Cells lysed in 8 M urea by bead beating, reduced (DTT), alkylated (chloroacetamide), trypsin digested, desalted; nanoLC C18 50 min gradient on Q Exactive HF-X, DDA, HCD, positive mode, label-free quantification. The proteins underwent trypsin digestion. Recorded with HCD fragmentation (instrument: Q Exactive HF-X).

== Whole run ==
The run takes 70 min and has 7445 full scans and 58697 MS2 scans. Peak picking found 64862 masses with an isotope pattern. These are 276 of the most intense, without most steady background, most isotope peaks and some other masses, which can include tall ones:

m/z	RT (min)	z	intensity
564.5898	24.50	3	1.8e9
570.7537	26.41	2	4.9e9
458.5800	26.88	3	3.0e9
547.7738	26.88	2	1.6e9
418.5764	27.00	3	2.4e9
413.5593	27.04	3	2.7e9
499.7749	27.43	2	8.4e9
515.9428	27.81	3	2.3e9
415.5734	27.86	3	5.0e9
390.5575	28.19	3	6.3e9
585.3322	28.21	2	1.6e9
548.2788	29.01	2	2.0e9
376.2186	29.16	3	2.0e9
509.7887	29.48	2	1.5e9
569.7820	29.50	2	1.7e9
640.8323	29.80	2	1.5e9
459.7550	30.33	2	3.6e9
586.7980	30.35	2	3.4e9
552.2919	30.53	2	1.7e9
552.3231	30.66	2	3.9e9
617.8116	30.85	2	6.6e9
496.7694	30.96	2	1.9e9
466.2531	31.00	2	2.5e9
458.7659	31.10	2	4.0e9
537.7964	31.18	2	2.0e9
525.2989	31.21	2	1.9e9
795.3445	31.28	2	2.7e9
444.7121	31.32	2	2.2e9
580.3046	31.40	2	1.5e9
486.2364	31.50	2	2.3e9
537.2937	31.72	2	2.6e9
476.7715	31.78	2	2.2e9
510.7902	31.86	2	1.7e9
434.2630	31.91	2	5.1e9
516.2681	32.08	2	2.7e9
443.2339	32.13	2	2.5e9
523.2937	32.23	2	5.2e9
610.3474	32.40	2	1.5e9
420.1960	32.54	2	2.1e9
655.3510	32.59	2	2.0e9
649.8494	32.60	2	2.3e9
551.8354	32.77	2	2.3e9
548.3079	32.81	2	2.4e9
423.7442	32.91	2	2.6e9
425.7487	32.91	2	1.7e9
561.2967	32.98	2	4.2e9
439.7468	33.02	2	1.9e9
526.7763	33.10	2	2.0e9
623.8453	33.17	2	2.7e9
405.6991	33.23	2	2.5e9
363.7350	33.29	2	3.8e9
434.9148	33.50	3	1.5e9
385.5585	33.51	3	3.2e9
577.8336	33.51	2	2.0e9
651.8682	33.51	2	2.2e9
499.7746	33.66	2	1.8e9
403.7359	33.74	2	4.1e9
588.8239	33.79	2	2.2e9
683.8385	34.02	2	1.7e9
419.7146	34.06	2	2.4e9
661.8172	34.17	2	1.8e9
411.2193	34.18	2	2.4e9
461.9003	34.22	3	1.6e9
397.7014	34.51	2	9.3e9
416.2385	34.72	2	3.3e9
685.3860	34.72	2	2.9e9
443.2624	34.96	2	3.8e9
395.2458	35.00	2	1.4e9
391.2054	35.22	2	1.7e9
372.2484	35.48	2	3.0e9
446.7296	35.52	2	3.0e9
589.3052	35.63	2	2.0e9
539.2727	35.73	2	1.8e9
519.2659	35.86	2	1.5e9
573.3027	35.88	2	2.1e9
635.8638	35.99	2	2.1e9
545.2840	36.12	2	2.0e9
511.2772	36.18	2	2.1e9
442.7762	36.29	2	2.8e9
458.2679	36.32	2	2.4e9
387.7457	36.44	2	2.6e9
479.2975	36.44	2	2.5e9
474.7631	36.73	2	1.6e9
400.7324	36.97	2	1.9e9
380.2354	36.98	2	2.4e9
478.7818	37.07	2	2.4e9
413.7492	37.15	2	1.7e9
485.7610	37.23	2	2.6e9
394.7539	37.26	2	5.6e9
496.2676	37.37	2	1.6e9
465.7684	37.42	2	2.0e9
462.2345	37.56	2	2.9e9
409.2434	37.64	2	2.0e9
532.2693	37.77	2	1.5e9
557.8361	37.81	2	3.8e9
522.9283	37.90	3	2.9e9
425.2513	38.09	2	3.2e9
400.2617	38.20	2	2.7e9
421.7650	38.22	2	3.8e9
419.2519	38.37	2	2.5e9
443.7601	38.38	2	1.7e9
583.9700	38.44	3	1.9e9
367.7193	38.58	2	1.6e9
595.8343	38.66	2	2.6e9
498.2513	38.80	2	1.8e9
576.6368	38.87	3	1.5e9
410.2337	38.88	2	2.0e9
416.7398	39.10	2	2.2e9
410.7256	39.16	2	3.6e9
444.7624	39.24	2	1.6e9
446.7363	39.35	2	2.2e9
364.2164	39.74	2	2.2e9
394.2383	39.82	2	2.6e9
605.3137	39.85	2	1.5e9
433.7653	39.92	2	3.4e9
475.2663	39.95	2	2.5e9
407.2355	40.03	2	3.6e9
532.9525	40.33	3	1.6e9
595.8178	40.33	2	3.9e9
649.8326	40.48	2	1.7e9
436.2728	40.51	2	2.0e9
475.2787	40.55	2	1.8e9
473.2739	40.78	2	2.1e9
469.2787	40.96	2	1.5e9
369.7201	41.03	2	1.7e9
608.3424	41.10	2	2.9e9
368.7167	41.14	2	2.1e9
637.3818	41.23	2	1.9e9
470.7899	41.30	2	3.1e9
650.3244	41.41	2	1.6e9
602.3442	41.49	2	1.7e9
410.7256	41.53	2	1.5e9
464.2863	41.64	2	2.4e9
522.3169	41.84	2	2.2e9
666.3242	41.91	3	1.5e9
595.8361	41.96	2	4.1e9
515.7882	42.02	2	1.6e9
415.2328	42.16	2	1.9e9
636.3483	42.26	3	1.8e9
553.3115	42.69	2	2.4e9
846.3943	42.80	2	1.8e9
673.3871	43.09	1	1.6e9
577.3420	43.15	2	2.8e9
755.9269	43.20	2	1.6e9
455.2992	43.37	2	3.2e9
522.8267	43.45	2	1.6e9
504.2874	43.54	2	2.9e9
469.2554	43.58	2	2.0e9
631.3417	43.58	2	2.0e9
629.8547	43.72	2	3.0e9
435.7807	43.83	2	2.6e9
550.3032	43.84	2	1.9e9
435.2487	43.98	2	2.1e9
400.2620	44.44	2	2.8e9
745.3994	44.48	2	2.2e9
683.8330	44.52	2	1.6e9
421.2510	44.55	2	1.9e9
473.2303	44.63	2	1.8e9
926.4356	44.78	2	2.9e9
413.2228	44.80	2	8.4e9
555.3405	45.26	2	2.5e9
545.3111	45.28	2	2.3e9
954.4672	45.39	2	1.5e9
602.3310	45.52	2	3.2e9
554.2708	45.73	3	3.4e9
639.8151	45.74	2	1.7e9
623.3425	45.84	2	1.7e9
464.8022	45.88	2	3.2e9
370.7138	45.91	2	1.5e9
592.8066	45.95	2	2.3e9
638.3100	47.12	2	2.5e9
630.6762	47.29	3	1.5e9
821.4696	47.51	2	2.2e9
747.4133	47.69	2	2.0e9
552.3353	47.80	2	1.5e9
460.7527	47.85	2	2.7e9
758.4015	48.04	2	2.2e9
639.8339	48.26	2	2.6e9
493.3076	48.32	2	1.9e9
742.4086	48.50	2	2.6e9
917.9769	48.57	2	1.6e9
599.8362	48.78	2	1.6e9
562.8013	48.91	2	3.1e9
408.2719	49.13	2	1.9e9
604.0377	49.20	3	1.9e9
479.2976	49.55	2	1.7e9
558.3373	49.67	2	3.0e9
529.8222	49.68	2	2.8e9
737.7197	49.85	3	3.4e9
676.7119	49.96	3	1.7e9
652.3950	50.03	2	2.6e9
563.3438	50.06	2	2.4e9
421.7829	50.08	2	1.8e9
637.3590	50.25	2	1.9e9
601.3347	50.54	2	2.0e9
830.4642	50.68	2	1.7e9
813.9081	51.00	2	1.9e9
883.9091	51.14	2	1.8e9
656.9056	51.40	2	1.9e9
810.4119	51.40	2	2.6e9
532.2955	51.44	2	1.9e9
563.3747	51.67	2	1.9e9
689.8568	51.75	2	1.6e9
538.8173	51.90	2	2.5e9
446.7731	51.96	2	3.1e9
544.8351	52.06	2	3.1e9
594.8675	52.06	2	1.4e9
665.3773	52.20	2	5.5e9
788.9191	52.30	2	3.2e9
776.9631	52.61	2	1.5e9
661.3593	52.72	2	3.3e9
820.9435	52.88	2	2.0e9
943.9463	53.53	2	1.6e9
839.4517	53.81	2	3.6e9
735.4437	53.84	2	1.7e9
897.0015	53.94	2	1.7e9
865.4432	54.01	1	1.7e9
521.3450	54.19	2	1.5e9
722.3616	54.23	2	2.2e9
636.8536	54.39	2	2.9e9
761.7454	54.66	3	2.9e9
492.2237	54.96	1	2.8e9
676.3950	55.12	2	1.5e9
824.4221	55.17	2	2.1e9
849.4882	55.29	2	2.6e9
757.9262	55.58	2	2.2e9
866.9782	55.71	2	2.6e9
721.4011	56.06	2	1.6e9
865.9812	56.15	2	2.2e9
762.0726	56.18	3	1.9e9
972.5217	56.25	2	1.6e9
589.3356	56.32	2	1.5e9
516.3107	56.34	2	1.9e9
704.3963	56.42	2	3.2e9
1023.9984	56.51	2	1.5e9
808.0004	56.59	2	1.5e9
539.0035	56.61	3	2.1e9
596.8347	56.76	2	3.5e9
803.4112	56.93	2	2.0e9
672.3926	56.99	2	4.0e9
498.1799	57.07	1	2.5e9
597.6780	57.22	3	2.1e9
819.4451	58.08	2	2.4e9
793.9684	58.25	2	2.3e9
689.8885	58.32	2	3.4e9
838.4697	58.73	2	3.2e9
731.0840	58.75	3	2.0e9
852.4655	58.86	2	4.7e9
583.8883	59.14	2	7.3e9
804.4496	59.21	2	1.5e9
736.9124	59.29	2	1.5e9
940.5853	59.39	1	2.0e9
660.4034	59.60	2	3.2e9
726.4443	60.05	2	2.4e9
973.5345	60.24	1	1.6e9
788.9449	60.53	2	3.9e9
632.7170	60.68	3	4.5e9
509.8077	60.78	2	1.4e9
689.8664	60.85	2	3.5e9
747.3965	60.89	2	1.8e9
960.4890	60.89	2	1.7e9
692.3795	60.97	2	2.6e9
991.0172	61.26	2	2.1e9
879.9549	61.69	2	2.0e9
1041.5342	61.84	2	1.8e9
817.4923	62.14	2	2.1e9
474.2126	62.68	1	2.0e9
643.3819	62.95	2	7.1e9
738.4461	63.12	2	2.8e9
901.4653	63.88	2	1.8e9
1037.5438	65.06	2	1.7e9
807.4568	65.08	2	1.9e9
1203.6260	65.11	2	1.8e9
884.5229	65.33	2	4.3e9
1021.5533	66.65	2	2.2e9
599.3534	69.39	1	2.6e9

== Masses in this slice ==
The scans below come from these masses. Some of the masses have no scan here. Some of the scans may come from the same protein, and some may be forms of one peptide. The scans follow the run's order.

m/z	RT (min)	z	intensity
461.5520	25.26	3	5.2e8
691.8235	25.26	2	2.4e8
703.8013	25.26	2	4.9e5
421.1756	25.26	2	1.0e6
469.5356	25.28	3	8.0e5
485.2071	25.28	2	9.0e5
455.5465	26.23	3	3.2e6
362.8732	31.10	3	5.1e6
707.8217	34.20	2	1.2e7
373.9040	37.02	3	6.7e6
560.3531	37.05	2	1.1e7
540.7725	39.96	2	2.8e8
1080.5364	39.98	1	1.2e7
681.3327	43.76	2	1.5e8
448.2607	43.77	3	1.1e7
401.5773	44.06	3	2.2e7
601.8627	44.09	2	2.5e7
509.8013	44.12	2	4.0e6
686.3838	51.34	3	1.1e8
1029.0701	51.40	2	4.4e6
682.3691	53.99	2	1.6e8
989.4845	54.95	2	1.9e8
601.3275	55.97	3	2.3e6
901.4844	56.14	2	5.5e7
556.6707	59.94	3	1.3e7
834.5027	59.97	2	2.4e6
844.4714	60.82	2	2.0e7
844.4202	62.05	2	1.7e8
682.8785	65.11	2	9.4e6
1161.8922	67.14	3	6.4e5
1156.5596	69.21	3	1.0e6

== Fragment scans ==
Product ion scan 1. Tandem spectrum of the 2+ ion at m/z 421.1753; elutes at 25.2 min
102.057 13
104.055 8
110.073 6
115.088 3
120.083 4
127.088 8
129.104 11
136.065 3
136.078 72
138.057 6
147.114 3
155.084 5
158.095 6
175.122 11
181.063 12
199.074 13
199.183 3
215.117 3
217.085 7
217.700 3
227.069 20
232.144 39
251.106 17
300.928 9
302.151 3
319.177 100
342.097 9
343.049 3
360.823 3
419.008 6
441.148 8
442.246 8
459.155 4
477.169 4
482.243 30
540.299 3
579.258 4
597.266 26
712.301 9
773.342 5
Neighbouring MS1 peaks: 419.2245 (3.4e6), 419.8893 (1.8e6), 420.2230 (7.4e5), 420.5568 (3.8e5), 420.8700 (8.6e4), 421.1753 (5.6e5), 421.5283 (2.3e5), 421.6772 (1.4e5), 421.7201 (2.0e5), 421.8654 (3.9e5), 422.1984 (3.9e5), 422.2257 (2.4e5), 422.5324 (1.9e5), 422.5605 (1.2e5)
Shortlist:
* EDDYSGR | near certain
Source protein: Thioredoxin reductase (trxB, A0A1D2LGG2)
Explained peaks:
102.057 13 a1
104.055 8 ?
110.073 6 ?
115.088 3 ?
120.083 4 ?
127.088 8 ?
129.104 11 ?
136.065 3 ?
136.078 72 Imm-Y
138.057 6 ?
147.114 3 ?
155.084 5 ?
158.095 6 y1-NH3
175.122 11 y1
181.063 12 ?
199.074 13 ?
199.183 3 ?
215.117 3 y2-NH3
217.085 7 a2
217.700 3 ?
227.069 20 b2-H2O
232.144 39 y2
251.106 17 YS internal
300.928 9 ?
302.151 3 y3-NH3
319.177 100 y3
342.097 9 b3-H2O
343.049 3 ?
360.823 3 ?
419.008 6 ?
441.148 8 ?
442.246 8 ?
459.155 4 ?
477.169 4 ?
482.243 30 y4
540.299 3 ?
579.258 4 y5-H2O
597.266 26 y5
712.301 9 y6
773.342 5 ?

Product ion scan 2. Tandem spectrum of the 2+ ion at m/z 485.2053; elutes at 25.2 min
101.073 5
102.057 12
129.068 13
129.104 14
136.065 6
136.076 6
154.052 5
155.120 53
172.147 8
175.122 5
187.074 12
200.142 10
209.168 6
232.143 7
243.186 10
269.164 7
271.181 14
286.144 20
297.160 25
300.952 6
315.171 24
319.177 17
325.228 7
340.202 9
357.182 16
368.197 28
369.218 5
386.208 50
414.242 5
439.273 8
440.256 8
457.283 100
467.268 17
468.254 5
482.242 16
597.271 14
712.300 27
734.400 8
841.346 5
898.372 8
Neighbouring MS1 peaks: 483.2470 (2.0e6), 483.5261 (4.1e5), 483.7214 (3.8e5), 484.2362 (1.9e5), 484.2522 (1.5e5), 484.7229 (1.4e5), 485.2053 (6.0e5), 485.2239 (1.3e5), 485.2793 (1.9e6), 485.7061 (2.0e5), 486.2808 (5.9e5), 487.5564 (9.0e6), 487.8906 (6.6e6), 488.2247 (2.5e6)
Compared with scan 1, the neutral mass is about 128.06 Da heavier. The two peak together, so the shorter may have broken off the longer in the ion source. The peaks in common include that scan's y1, y2, y3, y4, y5 and y6.
Shortlist:
* AGEDDYSGR | near certain
Source protein: Thioredoxin reductase (trxB, A0A1D2LGG2)
Explained peaks:
101.073 5 a2
102.057 12 Imm-E
129.068 13 b2
129.104 14 ?
136.065 6 ?
136.076 6 Imm-Y
154.052 5 ?
155.120 53 ?
172.147 8 ?
175.122 5 y1
187.074 12 ?
200.142 10 ?
209.168 6 ?
232.143 7 y2
243.186 10 ?
269.164 7 ?
271.181 14 ?
286.144 20 ?
297.160 25 ?
300.952 6 ?
315.171 24 ?
319.177 17 y3
325.228 7 ?
340.202 9 ?
357.182 16 ?
368.197 28 ?
369.218 5 ?
386.208 50 ?
414.242 5 ?
439.273 8 ?
440.256 8 ?
457.283 100 ?
467.268 17 ?
468.254 5 ?
482.242 16 y4
597.271 14 y5
712.300 27 y6
734.400 8 ?
841.346 5 y7
898.372 8 y8

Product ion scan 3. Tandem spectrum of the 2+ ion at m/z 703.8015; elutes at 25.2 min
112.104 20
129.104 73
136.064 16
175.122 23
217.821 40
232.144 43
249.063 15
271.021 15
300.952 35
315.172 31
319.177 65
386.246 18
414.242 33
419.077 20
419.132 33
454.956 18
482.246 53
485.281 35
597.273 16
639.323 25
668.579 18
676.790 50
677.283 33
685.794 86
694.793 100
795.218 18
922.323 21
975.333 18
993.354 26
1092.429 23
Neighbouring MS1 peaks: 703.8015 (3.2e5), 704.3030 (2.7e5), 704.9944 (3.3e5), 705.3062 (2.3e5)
Compared with scan 2, this peptide measures about 437.19 Da heavier. The two peak together, so the shorter may have broken off the longer in the ion source. The peaks in common include scan 2's y1, y2, y3, y4 and y5.
Shortlist:
* KADVAGEDDYSGR with an aluminium ion in place of three protons (+23.958 Da); the site is not settled | very likely
Source protein: Thioredoxin reductase (trxB, A0A1D2LGG2)
Explained peaks:
112.104 20 ?
129.104 73 ?
136.064 16 ?
175.122 23 y1
217.821 40 ?
232.144 43 y2
249.063 15 ?
271.021 15 ?
300.952 35 ?
315.172 31 b3
319.177 65 y3
386.246 18 a4
414.242 33 b4
419.077 20 ?
419.132 33 ?
454.956 18 ?
482.246 53 y4
485.281 35 b5
597.273 16 y5
639.323 25 ?
668.579 18 ?
676.790 50 ?
677.283 33 b7-H2O
685.794 86 ?
694.793 100 precursor-H2O 2+
795.218 18 ?
922.323 21 y8
975.333 18 y9-H2O
993.354 26 y9
1092.429 23 y10

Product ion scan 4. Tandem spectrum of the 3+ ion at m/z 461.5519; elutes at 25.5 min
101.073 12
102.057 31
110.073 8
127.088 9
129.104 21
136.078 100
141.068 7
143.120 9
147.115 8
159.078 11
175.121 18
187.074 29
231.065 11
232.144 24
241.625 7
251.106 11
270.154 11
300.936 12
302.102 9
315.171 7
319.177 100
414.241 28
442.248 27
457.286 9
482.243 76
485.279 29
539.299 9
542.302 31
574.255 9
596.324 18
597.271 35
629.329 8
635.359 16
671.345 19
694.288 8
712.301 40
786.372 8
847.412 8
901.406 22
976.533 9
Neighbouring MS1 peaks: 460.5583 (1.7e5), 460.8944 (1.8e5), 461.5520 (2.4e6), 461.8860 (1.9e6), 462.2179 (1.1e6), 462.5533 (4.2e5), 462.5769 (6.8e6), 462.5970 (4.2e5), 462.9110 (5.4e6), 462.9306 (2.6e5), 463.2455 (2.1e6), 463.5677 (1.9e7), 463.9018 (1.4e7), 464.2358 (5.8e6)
Relative to scan 3, this peptide measures about 23.95 Da lighter. The peaks in common include scan 3's b3, b4, b5, y1, y2, y3, y4 and y5.
Shortlist:
* KADVAGEDDYSGR | near certain
Source protein: Thioredoxin reductase (trxB, A0A1D2LGG2)
Explained peaks:
101.073 12 ?
102.057 31 Imm-E
110.073 8 ?
127.088 9 ?
129.104 21 ?
136.078 100 Imm-Y
141.068 7 ?
143.120 9 ?
147.115 8 ?
159.078 11 AD-CO internal
175.121 18 y1
187.074 29 AD internal
231.065 11 DD internal
232.144 24 y2
241.625 7 y4 2+
251.106 11 YS internal
270.154 11 ?
300.936 12 ?
302.102 9 GED internal
315.171 7 b3
319.177 100 y3
414.241 28 b4
442.248 27 ?
457.286 9 a5
482.243 76 y4
485.279 29 b5
539.299 9 ?
542.302 31 b6
574.255 9 ?
596.324 18 ?
597.271 35 y5
629.329 8 ?
635.359 16 ?
671.345 19 b7
694.288 8 y6-H2O
712.301 40 y6
786.372 8 b8
847.412 8 ?
901.406 22 b9
976.533 9 ?

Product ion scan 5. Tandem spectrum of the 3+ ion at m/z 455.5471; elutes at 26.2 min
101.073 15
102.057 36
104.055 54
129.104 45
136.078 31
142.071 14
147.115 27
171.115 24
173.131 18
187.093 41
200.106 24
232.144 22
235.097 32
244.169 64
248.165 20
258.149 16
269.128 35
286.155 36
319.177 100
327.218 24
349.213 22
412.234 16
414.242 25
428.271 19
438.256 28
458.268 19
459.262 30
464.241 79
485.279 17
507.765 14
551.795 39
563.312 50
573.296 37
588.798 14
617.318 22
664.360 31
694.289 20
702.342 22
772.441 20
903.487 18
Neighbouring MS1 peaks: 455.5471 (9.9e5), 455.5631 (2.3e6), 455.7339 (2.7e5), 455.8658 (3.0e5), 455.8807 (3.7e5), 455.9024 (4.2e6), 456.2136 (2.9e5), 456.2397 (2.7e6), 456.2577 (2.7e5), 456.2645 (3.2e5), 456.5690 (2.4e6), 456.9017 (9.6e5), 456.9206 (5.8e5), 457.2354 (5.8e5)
Shortlist:
* KADVAGED(-18.01)DYSGR | long shot
* KADVAGEDD(-18.01)YSGR | long shot
Source protein: Thioredoxin reductase (trxB, A0A1D2LGG2), if the peptide is right
Explained peaks (first sequence):
101.073 15 ?
102.057 36 Imm-E
104.055 54 ?
129.104 45 ?
136.078 31 Imm-Y
142.071 14 ?
147.115 27 ?
171.115 24 ?
173.131 18 ?
187.093 41 ?
200.106 24 ?
232.144 22 y2
235.097 32 ?
244.169 64 ?
248.165 20 ?
258.149 16 ?
269.128 35 ?
286.155 36 ?
319.177 100 y3
327.218 24 ?
349.213 22 ?
412.234 16 ?
414.242 25 b4
428.271 19 ?
438.256 28 ?
458.268 19 ?
459.262 30 ?
464.241 79 ?
485.279 17 b5
507.765 14 ?
551.795 39 ?
563.312 50 ?
573.296 37 ?
588.798 14 ?
617.318 22 ?
664.360 31 ?
694.289 20 y6
702.342 22 ?
772.441 20 ?
903.487 18 ?

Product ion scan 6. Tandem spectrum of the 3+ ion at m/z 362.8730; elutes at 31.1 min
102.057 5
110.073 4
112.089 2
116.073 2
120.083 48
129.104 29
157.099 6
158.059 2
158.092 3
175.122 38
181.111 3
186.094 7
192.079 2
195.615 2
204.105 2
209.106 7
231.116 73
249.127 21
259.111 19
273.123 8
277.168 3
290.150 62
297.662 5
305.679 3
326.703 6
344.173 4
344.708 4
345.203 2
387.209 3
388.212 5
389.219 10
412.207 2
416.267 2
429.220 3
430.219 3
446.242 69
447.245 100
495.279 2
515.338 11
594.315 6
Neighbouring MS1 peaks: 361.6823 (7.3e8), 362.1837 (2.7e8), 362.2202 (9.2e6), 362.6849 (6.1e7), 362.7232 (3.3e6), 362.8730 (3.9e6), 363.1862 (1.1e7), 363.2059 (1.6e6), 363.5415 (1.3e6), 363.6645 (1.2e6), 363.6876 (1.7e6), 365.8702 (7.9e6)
Shortlist: unassigned

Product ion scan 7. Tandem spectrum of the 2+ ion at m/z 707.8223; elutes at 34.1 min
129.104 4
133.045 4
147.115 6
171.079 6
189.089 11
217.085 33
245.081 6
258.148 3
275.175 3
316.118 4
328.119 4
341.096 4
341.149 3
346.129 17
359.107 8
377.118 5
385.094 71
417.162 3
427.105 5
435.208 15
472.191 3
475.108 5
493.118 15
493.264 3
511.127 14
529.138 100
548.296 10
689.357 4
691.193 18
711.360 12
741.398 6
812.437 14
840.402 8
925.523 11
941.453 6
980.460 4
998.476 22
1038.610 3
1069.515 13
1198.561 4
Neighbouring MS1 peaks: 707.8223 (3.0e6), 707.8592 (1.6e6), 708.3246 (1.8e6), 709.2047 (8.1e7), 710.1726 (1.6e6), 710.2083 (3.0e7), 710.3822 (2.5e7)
Shortlist:
* TDEAGTEYLC(+57.02)QK | near certain
Source protein: Glycerol uptake operon antiterminator regulatory protein (glpP, A0A2X0QNC3)
Explained peaks:
129.104 4 y1-H2O
133.045 4 Imm-C(cam)
147.115 6 y1
171.079 6 ?
189.089 11 a2
217.085 33 b2
245.081 6 ?
258.148 3 y2-NH3
275.175 3 y2
316.118 4 DEA internal
328.119 4 b3-H2O
341.096 4 ?
341.149 3 ?
346.129 17 b3
359.107 8 ?
377.118 5 ?
385.094 71 ?
417.162 3 ?
427.105 5 ?
435.208 15 y3
472.191 3 ?
475.108 5 ?
493.118 15 ?
493.264 3 ?
511.127 14 ?
529.138 100 ?
548.296 10 y4
689.357 4 ?
691.193 18 ?
711.360 12 y5
741.398 6 ?
812.437 14 ?
840.402 8 y6
925.523 11 ?
941.453 6 y7
980.460 4 y8-H2O
998.476 22 y8
1038.610 3 ?
1069.515 13 y9
1198.561 4 y10
Looks chimeric with: ESC(+57.02)LLATEQHVK [z=2] - b3 at 377.118, y6 at 741.398, y7 at 812.437, y8 at 925.523, y9 at 1038.610

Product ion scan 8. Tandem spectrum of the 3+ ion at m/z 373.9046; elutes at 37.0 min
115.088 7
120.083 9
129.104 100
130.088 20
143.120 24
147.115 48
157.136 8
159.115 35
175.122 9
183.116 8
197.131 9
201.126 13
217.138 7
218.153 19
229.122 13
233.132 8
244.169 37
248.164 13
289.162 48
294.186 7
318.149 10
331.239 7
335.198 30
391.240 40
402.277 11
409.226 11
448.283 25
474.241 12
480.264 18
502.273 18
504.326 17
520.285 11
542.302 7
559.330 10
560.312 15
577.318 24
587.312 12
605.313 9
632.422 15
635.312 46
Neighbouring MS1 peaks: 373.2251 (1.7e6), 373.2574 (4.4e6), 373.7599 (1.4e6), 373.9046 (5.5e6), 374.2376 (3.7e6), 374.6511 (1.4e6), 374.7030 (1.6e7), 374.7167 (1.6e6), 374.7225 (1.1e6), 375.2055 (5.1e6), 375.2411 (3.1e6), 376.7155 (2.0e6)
Shortlist:
* IKPYGIISTK | near certain
Source protein: Glycerol uptake operon antiterminator regulatory protein (glpP, A0A2X0QNC3)
Explained peaks:
115.088 7 ?
120.083 9 ?
129.104 100 y1-H2O
130.088 20 y1-NH3
143.120 24 ?
147.115 48 y1
157.136 8 ?
159.115 35 ?
175.122 9 ?
183.116 8 ?
197.131 9 ?
201.126 13 ?
217.138 7 ?
218.153 19 ?
229.122 13 ?
233.132 8 ?
244.169 37 ?
248.164 13 y2
289.162 48 ?
294.186 7 ?
318.149 10 ?
331.239 7 ?
335.198 30 y3
391.240 40 ?
402.277 11 ?
409.226 11 ?
448.283 25 y4
474.241 12 ?
480.264 18 ?
502.273 18 ?
504.326 17 ?
520.285 11 ?
542.302 7 b5-NH3
559.330 10 b5
560.312 15 ?
577.318 24 ?
587.312 12 ?
605.313 9 ?
632.422 15 ?
635.312 46 ?

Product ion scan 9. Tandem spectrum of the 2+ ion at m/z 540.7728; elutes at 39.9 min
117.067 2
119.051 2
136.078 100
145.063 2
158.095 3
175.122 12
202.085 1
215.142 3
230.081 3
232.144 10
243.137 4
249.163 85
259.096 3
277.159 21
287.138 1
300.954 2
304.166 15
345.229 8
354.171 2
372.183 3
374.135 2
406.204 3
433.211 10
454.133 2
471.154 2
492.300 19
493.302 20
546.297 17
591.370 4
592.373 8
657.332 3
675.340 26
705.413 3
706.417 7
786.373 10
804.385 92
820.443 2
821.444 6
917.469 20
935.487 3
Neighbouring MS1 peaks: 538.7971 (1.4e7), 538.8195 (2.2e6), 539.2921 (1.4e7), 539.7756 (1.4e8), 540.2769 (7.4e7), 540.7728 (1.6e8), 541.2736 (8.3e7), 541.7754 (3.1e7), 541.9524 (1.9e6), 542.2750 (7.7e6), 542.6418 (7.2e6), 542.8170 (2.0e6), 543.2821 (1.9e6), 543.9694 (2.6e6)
Shortlist:
* YLEELEER | near certain
Source protein: Thioredoxin reductase (trxB, A0A1D2LGG2)
Explained peaks:
117.067 2 ?
119.051 2 ?
136.078 100 Imm-Y
145.063 2 ?
158.095 3 y1-NH3
175.122 12 y1
202.085 1 ?
215.142 3 LE-CO internal
230.081 3 ?
232.144 10 ?
243.137 4 LE internal
249.163 85 a2
259.096 3 EE internal
277.159 21 b2
287.138 1 y2-NH3
300.954 2 ?
304.166 15 y2
345.229 8 ?
354.171 2 LEE-H2O internal
372.183 3 LEE internal
374.135 2 ?
406.204 3 b3
433.211 10 y3
454.133 2 ?
471.154 2 ?
492.300 19 ?
493.302 20 ?
546.297 17 y4
591.370 4 ?
592.373 8 ?
657.332 3 y5-H2O
675.340 26 y5
705.413 3 ?
706.417 7 ?
786.373 10 y6-H2O
804.385 92 y6
820.443 2 ?
821.444 6 ?
917.469 20 y7
935.487 3 ?
Looks chimeric with: GSNDNVFLGR [z=2] - b2 at 145.063, y2 at 232.144, y3 at 345.229, b4 at 374.135, y4 at 492.300, y5 at 591.370, y6 at 705.413, y7 at 820.443

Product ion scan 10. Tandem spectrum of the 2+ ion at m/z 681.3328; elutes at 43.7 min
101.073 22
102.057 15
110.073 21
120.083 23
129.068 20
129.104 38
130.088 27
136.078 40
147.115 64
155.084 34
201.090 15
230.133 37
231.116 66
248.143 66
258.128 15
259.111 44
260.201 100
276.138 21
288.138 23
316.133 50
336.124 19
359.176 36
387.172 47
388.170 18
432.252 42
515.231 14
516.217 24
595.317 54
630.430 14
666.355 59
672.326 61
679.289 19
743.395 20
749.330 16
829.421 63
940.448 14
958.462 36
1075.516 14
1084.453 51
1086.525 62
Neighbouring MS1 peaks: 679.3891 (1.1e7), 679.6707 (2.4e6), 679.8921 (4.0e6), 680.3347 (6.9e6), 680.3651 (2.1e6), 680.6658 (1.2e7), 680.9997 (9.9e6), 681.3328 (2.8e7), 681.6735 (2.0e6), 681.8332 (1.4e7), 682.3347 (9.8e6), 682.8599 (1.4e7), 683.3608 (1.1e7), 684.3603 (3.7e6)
Shortlist:
* QFGAEYAYGDIK | near certain
Source protein: Thioredoxin reductase (trxB, A0A1D2LGG2)
Explained peaks:
101.073 22 a1
102.057 15 Imm-E
110.073 21 ?
120.083 23 Imm-F
129.068 20 GA internal
129.104 38 y1-H2O
130.088 27 y1-NH3
136.078 40 Imm-Y
147.115 64 y1
155.084 34 ?
201.090 15 AE internal
230.133 37 ?
231.116 66 ?
248.143 66 a2
258.128 15 b2-H2O
259.111 44 b2-NH3
260.201 100 y2
276.138 21 b2
288.138 23 ?
316.133 50 b3-NH3
336.124 19 YGD internal
359.176 36 ?
387.172 47 b4-NH3
388.170 18 ?
432.252 42 y4
515.231 14 b5-H2O
516.217 24 b5-NH3
595.317 54 y5
630.430 14 ?
666.355 59 y6
672.326 61 precursor-H2O 2+
679.289 19 ?
743.395 20 ?
749.330 16 b7-H2O
829.421 63 y7
940.448 14 y8-H2O
958.462 36 y8
1075.516 14 ?
1084.453 51 b10-H2O
1086.525 62 y10

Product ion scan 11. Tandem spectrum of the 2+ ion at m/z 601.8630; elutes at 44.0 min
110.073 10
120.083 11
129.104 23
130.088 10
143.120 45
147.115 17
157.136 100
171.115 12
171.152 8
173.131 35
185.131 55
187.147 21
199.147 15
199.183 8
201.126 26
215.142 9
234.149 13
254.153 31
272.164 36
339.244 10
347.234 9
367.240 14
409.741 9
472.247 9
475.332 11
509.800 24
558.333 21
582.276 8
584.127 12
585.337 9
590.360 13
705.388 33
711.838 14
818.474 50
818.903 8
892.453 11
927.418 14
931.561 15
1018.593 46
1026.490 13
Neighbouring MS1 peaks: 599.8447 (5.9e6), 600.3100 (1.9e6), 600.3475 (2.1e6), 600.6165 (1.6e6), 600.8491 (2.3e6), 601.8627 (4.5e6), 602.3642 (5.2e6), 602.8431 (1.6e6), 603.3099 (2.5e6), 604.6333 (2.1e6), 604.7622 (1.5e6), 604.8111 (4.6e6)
Shortlist:
* ALSLLDDKLSK | near certain
Source protein: Quaternary amine transport ATP-binding protein (opuAA, A0A1D2KA31)
Explained peaks:
110.073 10 ?
120.083 11 ?
129.104 23 y1-H2O
130.088 10 y1-NH3
143.120 45 ?
147.115 17 y1
157.136 100 a2
171.115 12 ?
171.152 8 ?
173.131 35 LS-CO internal
185.131 55 b2
187.147 21 ?
199.147 15 ?
199.183 8 ?
201.126 26 LS internal
215.142 9 ?
234.149 13 y2
254.153 31 b3-H2O
272.164 36 b3
339.244 10 ?
347.234 9 y3
367.240 14 b4-H2O
409.741 9 y7 2+
472.247 9 LDDK internal
475.332 11 y4
509.800 24 y9 2+
558.333 21 ?
582.276 8 ?
584.127 12 ?
585.337 9 ?
590.360 13 y5
705.388 33 y6
711.838 14 ?
818.474 50 y7
818.903 8 ?
892.453 11 ?
927.418 14 ?
931.561 15 y8
1018.593 46 y9
1026.490 13 ?

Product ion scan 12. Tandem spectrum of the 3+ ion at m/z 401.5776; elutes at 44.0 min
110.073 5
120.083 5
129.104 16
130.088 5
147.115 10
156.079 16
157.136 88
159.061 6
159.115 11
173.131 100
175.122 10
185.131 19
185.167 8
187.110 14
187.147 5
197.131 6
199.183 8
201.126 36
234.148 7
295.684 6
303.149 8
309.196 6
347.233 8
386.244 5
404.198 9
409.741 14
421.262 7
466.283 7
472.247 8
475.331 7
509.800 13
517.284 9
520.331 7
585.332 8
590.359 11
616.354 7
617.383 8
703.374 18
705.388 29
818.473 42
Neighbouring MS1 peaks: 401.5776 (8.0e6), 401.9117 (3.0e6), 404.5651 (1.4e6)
The same neutral mass as scan 11, at another charge and at about the same time. Recurring here: that scan's y2, y3, y4, y5, y6, y7, y7 2+ and y9 2+.
Shortlist:
* ALSLLDDKLSK | near certain
Source protein: Quaternary amine transport ATP-binding protein (opuAA, A0A1D2KA31)
Explained peaks:
110.073 5 ?
120.083 5 ?
129.104 16 y1-H2O
130.088 5 y1-NH3
147.115 10 y1
156.079 16 ?
157.136 88 a2
159.061 6 ?
159.115 11 ?
173.131 100 LS-CO internal
175.122 10 ?
185.131 19 b2
185.167 8 ?
187.110 14 ?
187.147 5 ?
197.131 6 ?
199.183 8 ?
201.126 36 LS internal
234.148 7 y2
295.684 6 y5 2+
303.149 8 ?
309.196 6 ?
347.233 8 y3
386.244 5 ?
404.198 9 ?
409.741 14 y7 2+
421.262 7 ?
466.283 7 y8 2+
472.247 8 LDDK internal
475.331 7 y4
509.800 13 y9 2+
517.284 9 ?
520.331 7 ?
585.332 8 ?
590.359 11 y5
616.354 7 ?
617.383 8 ?
703.374 18 ?
705.388 29 y6
818.473 42 y7

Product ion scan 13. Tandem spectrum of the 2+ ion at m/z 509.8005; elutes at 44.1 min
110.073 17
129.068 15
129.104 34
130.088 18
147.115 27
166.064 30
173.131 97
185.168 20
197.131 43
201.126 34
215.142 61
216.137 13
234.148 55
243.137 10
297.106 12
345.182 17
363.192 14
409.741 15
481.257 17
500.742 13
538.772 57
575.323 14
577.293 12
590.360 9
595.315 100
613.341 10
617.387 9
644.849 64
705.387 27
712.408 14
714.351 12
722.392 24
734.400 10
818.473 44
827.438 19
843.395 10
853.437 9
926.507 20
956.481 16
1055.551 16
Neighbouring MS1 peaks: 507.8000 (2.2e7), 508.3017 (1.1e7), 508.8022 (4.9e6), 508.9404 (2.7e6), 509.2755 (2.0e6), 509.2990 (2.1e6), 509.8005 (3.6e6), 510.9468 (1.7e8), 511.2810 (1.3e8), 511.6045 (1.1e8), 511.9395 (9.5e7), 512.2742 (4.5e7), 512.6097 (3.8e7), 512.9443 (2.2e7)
Compared with scan 12, the neutral mass is about 184.12 Da lighter. Shared peaks include that scan's y1, y2, y5, y6, y7 and y7 2+.
Shortlist:
* SLLDDKLSK | near certain
Source protein: Quaternary amine transport ATP-binding protein (opuAA, A0A1D2KA31)
Explained peaks:
110.073 17 ?
129.068 15 ?
129.104 34 y1-H2O
130.088 18 y1-NH3
147.115 27 y1
166.064 30 ?
173.131 97 a2
185.168 20 ?
197.131 43 ?
201.126 34 b2
215.142 61 ?
216.137 13 y2-H2O
234.148 55 y2
243.137 10 ?
297.106 12 ?
345.182 17 ?
363.192 14 ?
409.741 15 y7 2+
481.257 17 ?
500.742 13 ?
538.772 57 ?
575.323 14 ?
577.293 12 ?
590.360 9 y5
595.315 100 ?
613.341 10 ?
617.387 9 ?
644.849 64 ?
705.387 27 y6
712.408 14 ?
714.351 12 ?
722.392 24 ?
734.400 10 ?
818.473 44 y7
827.438 19 ?
843.395 10 ?
853.437 9 ?
926.507 20 ?
956.481 16 ?
1055.551 16 ?

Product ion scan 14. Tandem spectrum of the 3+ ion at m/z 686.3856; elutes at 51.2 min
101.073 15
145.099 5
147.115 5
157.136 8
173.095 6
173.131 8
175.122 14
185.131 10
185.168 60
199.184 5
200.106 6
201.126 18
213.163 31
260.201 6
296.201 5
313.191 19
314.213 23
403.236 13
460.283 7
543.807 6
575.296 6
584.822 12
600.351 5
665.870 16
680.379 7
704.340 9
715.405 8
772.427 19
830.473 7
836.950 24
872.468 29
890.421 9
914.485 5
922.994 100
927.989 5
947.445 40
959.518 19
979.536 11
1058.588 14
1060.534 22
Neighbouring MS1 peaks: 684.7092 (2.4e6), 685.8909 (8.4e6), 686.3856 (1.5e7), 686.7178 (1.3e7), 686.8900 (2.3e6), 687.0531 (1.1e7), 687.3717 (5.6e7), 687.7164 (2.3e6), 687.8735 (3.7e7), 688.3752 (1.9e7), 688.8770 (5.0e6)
Shortlist:
* VLTAENVMIRPTTIDIDR | near certain
Source protein: Quaternary amine transport ATP-binding protein (opuAA, A0A1D2KA31)
Explained peaks:
101.073 15 ?
145.099 5 TA-CO internal
147.115 5 ?
157.136 8 ?
173.095 6 TA internal
173.131 8 ?
175.122 14 y1
185.131 10 ?
185.168 60 a2
199.184 5 ?
200.106 6 ?
201.126 18 ?
213.163 31 b2
260.201 6 ?
296.201 5 b3-H2O
313.191 19 ?
314.213 23 b3
403.236 13 y3
460.283 7 ?
543.807 6 y9 2+
575.296 6 ?
584.822 12 ?
600.351 5 y10 2+
665.870 16 y11 2+
680.379 7 precursor-H2O 3+
704.340 9 ?
715.405 8 y12 2+
772.427 19 y13 2+
830.473 7 ?
836.950 24 y14 2+
872.468 29 y15 2+
890.421 9 ?
914.485 5 y16-NH3 2+
922.994 100 y16 2+
927.989 5 ?
947.445 40 ?
959.518 19 ?
979.536 11 y17 2+
1058.588 14 ?
1060.534 22 ?
Looks chimeric with: LAQVEQELAELK [z=2] - y1 at 147.115, b2 at 185.131, y2 at 260.201, b3 at 313.191, y4 at 460.283, y7 at 830.473, y8 at 959.518, y9 at 1058.588

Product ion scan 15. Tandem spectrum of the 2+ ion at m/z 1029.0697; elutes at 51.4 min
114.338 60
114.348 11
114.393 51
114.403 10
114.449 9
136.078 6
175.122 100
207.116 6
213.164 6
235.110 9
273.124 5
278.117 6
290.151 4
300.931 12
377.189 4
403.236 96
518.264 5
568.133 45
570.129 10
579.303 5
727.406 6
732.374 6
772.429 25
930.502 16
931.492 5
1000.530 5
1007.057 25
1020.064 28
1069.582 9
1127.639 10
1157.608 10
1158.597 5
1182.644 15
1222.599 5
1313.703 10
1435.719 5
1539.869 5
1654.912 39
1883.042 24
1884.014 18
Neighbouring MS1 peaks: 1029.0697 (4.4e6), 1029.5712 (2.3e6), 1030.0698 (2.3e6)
The same neutral mass as scan 14, in a different charge state and at about the same time. Shared peaks include that scan's b2, y1, y3 and y13 2+.
Shortlist:
* VLTAENVMIRPTTIDIDR | near certain
Source protein: Quaternary amine transport ATP-binding protein (opuAA, A0A1D2KA31)
Explained peaks:
114.338 60 ?
114.348 11 ?
114.393 51 ?
114.403 10 ?
114.449 9 ?
136.078 6 ?
175.122 100 y1
207.116 6 ?
213.164 6 b2
235.110 9 ?
273.124 5 y2-NH3
278.117 6 ?
290.151 4 y2
300.931 12 ?
377.189 4 ?
403.236 96 y3
518.264 5 y4
568.133 45 ?
570.129 10 ?
579.303 5 ?
727.406 6 b7
732.374 6 ?
772.429 25 y13 2+
930.502 16 y8
931.492 5 ?
1000.530 5 ?
1007.057 25 ?
1020.064 28 precursor-H2O 2+
1069.582 9 y9-NH3
1127.639 10 b10
1157.608 10 ?
1158.597 5 ?
1182.644 15 ?
1222.599 5 ?
1313.703 10 y11-NH3
1435.719 5 ?
1539.869 5 b14
1654.912 39 b15
1883.042 24 ?
1884.014 18 ?

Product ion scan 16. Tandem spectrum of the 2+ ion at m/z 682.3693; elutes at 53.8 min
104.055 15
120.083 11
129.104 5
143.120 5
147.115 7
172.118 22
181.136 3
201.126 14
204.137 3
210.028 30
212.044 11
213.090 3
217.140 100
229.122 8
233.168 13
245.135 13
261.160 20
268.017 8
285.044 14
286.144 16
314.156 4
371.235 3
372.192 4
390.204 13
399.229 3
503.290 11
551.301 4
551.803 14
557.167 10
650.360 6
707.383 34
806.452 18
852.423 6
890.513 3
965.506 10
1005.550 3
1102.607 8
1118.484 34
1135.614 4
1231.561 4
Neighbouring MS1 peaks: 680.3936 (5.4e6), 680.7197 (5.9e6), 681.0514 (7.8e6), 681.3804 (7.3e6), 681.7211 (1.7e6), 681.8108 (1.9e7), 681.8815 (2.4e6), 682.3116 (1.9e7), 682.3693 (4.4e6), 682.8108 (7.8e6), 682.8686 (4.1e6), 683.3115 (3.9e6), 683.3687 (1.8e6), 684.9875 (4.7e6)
Shortlist:
* DLGILNEEGYIK | very likely
Source protein: Thioredoxin reductase (trxB, A0A1D2LGG2)
Explained peaks:
104.055 15 ?
120.083 11 ?
129.104 5 y1-H2O
143.120 5 ?
147.115 7 y1
172.118 22 ?
181.136 3 ?
201.126 14 a2
204.137 3 ?
210.028 30 ?
212.044 11 ?
213.090 3 ?
217.140 100 ?
229.122 8 b2
233.168 13 ?
245.135 13 ?
261.160 20 ?
268.017 8 ?
285.044 14 ?
286.144 16 b3
314.156 4 ?
371.235 3 a4
372.192 4 ?
390.204 13 ?
399.229 3 b4
503.290 11 ?
551.301 4 ?
551.803 14 ?
557.167 10 ?
650.360 6 ?
707.383 34 ?
806.452 18 ?
852.423 6 y7
890.513 3 ?
965.506 10 y8
1005.550 3 ?
1102.607 8 ?
1118.484 34 ?
1135.614 4 y10
1231.561 4 ?

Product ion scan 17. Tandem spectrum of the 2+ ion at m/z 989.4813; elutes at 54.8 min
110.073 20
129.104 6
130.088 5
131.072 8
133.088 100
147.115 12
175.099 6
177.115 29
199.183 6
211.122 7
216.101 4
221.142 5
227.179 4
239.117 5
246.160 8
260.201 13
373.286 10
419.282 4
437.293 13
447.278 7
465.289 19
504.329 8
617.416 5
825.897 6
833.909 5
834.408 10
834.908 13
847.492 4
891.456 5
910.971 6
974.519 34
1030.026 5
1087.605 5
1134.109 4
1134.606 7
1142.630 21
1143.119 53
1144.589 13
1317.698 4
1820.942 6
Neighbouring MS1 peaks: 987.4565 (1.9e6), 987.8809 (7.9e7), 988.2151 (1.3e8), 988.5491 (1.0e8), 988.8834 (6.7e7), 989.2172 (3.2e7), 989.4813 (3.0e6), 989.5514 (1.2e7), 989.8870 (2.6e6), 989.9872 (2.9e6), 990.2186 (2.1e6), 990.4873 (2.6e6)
Shortlist:
* TNANMETEIPGIFAAGDAR | very likely
Source protein: Thioredoxin reductase (trxB, A0A1D2LGG2)
Explained peaks:
110.073 20 ?
129.104 6 ?
130.088 5 ?
131.072 8 ?
133.088 100 ?
147.115 12 ?
175.099 6 ?
177.115 29 ?
199.183 6 ?
211.122 7 ?
216.101 4 b2
221.142 5 ?
227.179 4 ?
239.117 5 ?
246.160 8 y2
260.201 13 ?
373.286 10 ?
419.282 4 ?
437.293 13 ?
447.278 7 ?
465.289 19 ?
504.329 8 ?
617.416 5 ?
825.897 6 ?
833.909 5 ?
834.408 10 ?
834.908 13 ?
847.492 4 ?
891.456 5 ?
910.971 6 ?
974.519 34 y10
1030.026 5 ?
1087.605 5 y11
1134.109 4 ?
1134.606 7 ?
1142.630 21 ?
1143.119 53 ?
1144.589 13 ?
1317.698 4 y13
1820.942 6 ?

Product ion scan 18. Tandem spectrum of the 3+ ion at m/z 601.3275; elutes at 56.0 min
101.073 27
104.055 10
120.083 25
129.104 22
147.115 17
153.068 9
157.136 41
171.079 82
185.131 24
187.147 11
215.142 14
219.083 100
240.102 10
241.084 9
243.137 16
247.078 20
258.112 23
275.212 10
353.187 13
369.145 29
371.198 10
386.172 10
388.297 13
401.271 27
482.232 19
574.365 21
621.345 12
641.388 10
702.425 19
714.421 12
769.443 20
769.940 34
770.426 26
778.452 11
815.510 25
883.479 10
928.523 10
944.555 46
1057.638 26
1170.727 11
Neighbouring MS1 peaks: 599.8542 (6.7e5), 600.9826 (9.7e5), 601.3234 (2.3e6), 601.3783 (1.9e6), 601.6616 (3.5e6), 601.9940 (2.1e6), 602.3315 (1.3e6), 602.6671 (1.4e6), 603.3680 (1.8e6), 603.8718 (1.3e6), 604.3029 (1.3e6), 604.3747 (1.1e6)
Shortlist:
* DMQEQLIELQADLKK | near certain
Source protein: Quaternary amine transport ATP-binding protein (opuAA, A0A1D2KA31)
Explained peaks:
101.073 27 Imm-Q
104.055 10 Imm-M
120.083 25 ?
129.104 22 y1-H2O
147.115 17 y1
153.068 9 ?
157.136 41 ?
171.079 82 ?
185.131 24 ?
187.147 11 ?
215.142 14 IE-CO internal
219.083 100 a2
240.102 10 QE-H2O internal
241.084 9 ?
243.137 16 IE internal
247.078 20 b2
258.112 23 QE internal
275.212 10 y2
353.187 13 EQL-H2O internal
369.145 29 ?
371.198 10 EQL internal
386.172 10 QEQ internal
388.297 13 y3
401.271 27 ?
482.232 19 ?
574.365 21 y5
621.345 12 ?
641.388 10 y11-NH3 2+
702.425 19 y6
714.421 12 y12 2+
769.443 20 y13-H2O 2+
769.940 34 y13-NH3 2+
770.426 26 ?
778.452 11 y13 2+
815.510 25 y7
883.479 10 ?
928.523 10 ?
944.555 46 y8
1057.638 26 y9
1170.727 11 y10

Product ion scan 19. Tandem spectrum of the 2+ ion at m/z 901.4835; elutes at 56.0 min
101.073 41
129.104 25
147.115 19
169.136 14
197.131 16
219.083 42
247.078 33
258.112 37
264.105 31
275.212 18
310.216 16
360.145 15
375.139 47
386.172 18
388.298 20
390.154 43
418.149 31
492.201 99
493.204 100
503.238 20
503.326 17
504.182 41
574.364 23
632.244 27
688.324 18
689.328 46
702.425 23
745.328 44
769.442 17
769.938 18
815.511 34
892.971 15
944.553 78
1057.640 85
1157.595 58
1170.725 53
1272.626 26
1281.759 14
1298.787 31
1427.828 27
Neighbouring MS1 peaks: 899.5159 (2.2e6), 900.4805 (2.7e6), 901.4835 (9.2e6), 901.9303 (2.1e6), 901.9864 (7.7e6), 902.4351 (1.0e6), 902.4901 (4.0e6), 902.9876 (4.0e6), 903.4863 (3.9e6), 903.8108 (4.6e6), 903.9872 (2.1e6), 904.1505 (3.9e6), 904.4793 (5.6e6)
The same neutral mass as scan 18, in a different charge state and at about the same time. The peaks in common include scan 18's y2, y3, y5, y6, y7, y8, y9 and y10.
Shortlist:
* DMQEQLIELQADLKK | near certain
Source protein: Quaternary amine transport ATP-binding protein (opuAA, A0A1D2KA31)
Explained peaks:
101.073 41 Imm-Q
129.104 25 y1-H2O
147.115 19 y1
169.136 14 ?
197.131 16 ?
219.083 42 a2
247.078 33 b2
258.112 37 QE internal
264.105 31 ?
275.212 18 y2
310.216 16 ?
360.145 15 ?
375.139 47 b3
386.172 18 QEQ internal
388.298 20 y3
390.154 43 ?
418.149 31 ?
492.201 99 ?
493.204 100 ?
503.238 20 ?
503.326 17 y4
504.182 41 b4
574.364 23 y5
632.244 27 b5
688.324 18 ?
689.328 46 ?
702.425 23 y6
745.328 44 b6
769.442 17 y13-H2O 2+
769.938 18 y13-NH3 2+
815.511 34 y7
892.971 15 precursor-NH3 2+
944.553 78 y8
1057.640 85 y9
1157.595 58 ?
1170.725 53 y10
1272.626 26 ?
1281.759 14 y11-NH3
1298.787 31 y11
1427.828 27 y12

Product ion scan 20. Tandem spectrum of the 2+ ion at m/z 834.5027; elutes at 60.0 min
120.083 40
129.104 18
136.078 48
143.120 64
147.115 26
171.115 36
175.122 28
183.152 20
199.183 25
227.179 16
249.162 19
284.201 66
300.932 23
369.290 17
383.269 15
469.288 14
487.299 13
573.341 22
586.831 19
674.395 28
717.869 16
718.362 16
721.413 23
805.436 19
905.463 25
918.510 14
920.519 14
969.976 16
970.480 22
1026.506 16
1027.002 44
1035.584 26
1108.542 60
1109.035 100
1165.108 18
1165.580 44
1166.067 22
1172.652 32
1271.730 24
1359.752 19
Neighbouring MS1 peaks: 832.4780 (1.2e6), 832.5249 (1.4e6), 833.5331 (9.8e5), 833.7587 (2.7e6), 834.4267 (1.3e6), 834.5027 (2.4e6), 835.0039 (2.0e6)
Shortlist:
* LIGIVHALEVSEFIK | very likely
Source protein: Quaternary amine transport ATP-binding protein (opuAA, A0A1D2KA31)
Explained peaks:
120.083 40 Imm-F
129.104 18 y1-H2O
136.078 48 ?
143.120 64 ?
147.115 26 y1
171.115 36 ?
175.122 28 ?
183.152 20 ?
199.183 25 a2
227.179 16 b2
249.162 19 ?
284.201 66 b3
300.932 23 ?
369.290 17 ?
383.269 15 IGIV internal
469.288 14 ?
487.299 13 ?
573.341 22 ?
586.831 19 y10 2+
674.395 28 ?
717.869 16 ?
718.362 16 ?
721.413 23 y13 2+
805.436 19 ?
905.463 25 ?
918.510 14 ?
920.519 14 ?
969.976 16 ?
970.480 22 ?
1026.506 16 ?
1027.002 44 ?
1035.584 26 y9
1108.542 60 ?
1109.035 100 ?
1165.108 18 ?
1165.580 44 ?
1166.067 22 ?
1172.652 32 y10
1271.730 24 y11
1359.752 19 ?

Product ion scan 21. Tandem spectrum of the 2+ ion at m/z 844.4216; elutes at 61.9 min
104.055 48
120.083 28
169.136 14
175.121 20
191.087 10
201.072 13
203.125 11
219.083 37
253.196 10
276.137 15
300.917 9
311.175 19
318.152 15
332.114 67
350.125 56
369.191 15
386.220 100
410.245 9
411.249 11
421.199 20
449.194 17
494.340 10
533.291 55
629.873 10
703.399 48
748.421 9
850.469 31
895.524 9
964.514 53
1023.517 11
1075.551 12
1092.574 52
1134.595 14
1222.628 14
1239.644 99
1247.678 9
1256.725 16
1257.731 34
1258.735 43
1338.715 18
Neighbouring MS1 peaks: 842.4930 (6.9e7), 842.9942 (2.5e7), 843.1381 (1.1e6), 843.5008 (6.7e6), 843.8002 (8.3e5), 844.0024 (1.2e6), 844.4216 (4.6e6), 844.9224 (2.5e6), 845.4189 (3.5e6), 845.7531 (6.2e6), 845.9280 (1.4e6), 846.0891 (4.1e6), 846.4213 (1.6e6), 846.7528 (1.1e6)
Shortlist:
* MSMVFQNFGLFPNR | near certain
Source protein: Quaternary amine transport ATP-binding protein (opuAA, A0A1D2KA31)
Explained peaks:
104.055 48 Imm-M
120.083 28 Imm-F
169.136 14 ?
175.121 20 y1
191.087 10 a2
201.072 13 b2-H2O
203.125 11 ?
219.083 37 b2
253.196 10 ?
276.137 15 FQ internal
300.917 9 ?
311.175 19 ?
318.152 15 SMV internal
332.114 67 b3-H2O
350.125 56 b3
369.191 15 y3-NH3
386.220 100 y3
410.245 9 ?
411.249 11 ?
421.199 20 a4
449.194 17 b4
494.340 10 ?
533.291 55 y4
629.873 10 ?
703.399 48 y6
748.421 9 ?
850.469 31 y7
895.524 9 ?
964.514 53 y8
1023.517 11 ?
1075.551 12 y9-NH3
1092.574 52 y9
1134.595 14 ?
1222.628 14 y10-NH3
1239.644 99 y10
1247.678 9 ?
1256.725 16 ?
1257.731 34 ?
1258.735 43 ?
1338.715 18 y11

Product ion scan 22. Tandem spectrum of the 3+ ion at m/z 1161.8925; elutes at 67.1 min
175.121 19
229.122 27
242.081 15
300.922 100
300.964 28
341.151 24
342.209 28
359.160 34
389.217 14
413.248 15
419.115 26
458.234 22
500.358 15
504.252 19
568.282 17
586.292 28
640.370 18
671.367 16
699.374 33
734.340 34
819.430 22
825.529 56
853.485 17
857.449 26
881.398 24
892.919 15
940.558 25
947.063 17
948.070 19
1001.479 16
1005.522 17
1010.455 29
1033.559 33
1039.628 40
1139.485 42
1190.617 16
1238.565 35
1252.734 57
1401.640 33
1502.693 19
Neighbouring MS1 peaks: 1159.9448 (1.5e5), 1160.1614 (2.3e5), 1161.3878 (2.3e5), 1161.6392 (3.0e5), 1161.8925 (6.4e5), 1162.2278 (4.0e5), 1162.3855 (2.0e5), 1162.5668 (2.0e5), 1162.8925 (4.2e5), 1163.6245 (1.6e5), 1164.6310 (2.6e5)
Shortlist:
* DGSVVQIGTPEEILM(+15.99)NPANTYVEEFTEDVDR | near certain
Source protein: Quaternary amine transport ATP-binding protein (opuAA, A0A1D2KA31)
Explained peaks:
175.121 19 y1
229.122 27 VE internal
242.081 15 b3-H2O
300.922 100 ?
300.964 28 ?
341.151 24 b4-H2O
342.209 28 ?
359.160 34 b4
389.217 14 y3
413.248 15 ?
419.115 26 ?
458.234 22 b5
500.358 15 ?
504.252 19 y4
568.282 17 b6-H2O
586.292 28 b6
640.370 18 ?
671.367 16 ?
699.374 33 b7
734.340 34 y6
819.430 22 ?
825.529 56 ?
853.485 17 ?
857.449 26 b9
881.398 24 y7
892.919 15 y15 2+
940.558 25 ?
947.063 17 ?
948.070 19 ?
1001.479 16 ?
1005.522 17 ?
1010.455 29 y8
1033.559 33 ?
1039.628 40 ?
1139.485 42 y9
1190.617 16 ?
1238.565 35 y10
1252.734 57 ?
1401.640 33 y11
1502.693 19 y12

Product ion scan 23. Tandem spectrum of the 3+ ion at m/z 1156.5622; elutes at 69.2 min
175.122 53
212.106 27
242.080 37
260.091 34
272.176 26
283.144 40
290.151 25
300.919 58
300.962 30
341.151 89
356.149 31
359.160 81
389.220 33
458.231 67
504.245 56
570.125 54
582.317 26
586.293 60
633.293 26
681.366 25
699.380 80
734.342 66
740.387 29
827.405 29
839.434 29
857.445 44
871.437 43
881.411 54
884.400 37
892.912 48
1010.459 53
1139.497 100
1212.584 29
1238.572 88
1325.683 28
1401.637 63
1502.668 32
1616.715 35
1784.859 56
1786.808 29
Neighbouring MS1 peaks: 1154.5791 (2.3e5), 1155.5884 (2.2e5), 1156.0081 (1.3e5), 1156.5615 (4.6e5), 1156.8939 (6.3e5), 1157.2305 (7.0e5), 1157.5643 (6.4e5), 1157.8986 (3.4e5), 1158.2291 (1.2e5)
Against scan 22, the neutral mass is about 15.99 Da lighter. The peaks in common include that scan's y6, y7, y8, y9, y10, y11, y12 and y15 2+.
Shortlist:
* DGSVVQIGTPEEILMNPANTYVEEFTEDVDR | near certain
Source protein: Quaternary amine transport ATP-binding protein (opuAA, A0A1D2KA31)
Explained peaks:
175.122 53 y1
212.106 27 NP internal
242.080 37 b3-H2O
260.091 34 b3
272.176 26 ?
283.144 40 NPA internal
290.151 25 y2
300.919 58 ?
300.962 30 ?
341.151 89 b4-H2O
356.149 31 PEE internal
359.160 81 b4
389.220 33 y3
458.231 67 b5
504.245 56 y4
570.125 54 ?
582.317 26 PEEIL internal
586.293 60 b6
633.293 26 y5
681.366 25 b7-H2O
699.380 80 b7
734.342 66 y6
740.387 29 ?
827.405 29 ?
839.434 29 b9-H2O
857.445 44 b9
871.437 43 ?
881.411 54 y7
884.400 37 y15-NH3 2+
892.912 48 y15 2+
1010.459 53 y8
1139.497 100 y9
1212.584 29 b12
1238.572 88 y10
1325.683 28 b13
1401.637 63 y11
1502.668 32 y12
1616.715 35 y13
1784.859 56 ?
1786.808 29 ?

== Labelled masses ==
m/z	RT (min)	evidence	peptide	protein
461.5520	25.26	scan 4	KADVAGEDDYSGR	trxB
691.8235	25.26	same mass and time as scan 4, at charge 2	KADVAGEDDYSGR	trxB
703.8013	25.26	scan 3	KADVAGEDDYSGR with an aluminium ion in place of three protons (+23.958 Da) (unlocalised)	trxB
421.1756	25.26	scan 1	EDDYSGR	trxB
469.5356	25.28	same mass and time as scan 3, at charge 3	KADVAGEDDYSGR plus an aluminium ion in place of three protons (+23.958 Da), site not determined	trxB
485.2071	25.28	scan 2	AGEDDYSGR	trxB
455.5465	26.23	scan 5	KADVAGED(-18.01)DYSGR (only a guess)	trxB, if the peptide is right
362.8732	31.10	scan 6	unassigned	-
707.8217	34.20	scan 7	TDEAGTEYLC(+57.02)QK	glpP
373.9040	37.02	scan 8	IKPYGIISTK	glpP
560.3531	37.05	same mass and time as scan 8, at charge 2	IKPYGIISTK	glpP
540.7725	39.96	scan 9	YLEELEER	trxB
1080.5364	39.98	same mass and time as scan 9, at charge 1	YLEELEER	trxB
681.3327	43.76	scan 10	QFGAEYAYGDIK	trxB
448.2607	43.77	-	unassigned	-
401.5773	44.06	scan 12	ALSLLDDKLSK	opuAA
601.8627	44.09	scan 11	ALSLLDDKLSK	opuAA
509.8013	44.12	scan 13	SLLDDKLSK	opuAA
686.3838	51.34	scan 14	VLTAENVMIRPTTIDIDR	opuAA
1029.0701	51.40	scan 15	VLTAENVMIRPTTIDIDR	opuAA
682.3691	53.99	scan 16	DLGILNEEGYIK	trxB
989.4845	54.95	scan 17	TNANMETEIPGIFAAGDAR	trxB
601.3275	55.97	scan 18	DMQEQLIELQADLKK	opuAA
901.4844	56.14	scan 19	DMQEQLIELQADLKK	opuAA
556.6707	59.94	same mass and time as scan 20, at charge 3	LIGIVHALEVSEFIK	opuAA
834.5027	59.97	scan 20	LIGIVHALEVSEFIK	opuAA
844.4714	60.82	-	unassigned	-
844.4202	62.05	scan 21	MSMVFQNFGLFPNR	opuAA
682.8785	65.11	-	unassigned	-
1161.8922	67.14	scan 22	DGSVVQIGTPEEILM(+15.99)NPANTYVEEFTEDVDR	opuAA
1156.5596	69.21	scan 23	DGSVVQIGTPEEILMNPANTYVEEFTEDVDR	opuAA

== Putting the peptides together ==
- Scans 1, 2, 3, 4, 9, 10, 16 and 17: 7 peptides of Thioredoxin reductase (trxB, A0A1D2LGG2). These scans cover residues 75-86, 119-131, 251-281 and 305-312 of its 319 residues. Scan 5 may belong here too.
- Scans 7 and 8: 2 peptides of Glycerol uptake operon antiterminator regulatory protein (glpP, A0A2X0QNC3). These scans cover residues 64-85 of its 185 residues.
- Scans 11, 12, 13, 14, 15, 18, 19, 20, 21, 22 and 23: 7 peptides of Quaternary amine transport ATP-binding protein (opuAA, A0A1D2KA31). These scans cover residues 20-30, 107-120, 201-215, 239-269, 272-289 and 315-329 of its 394 residues.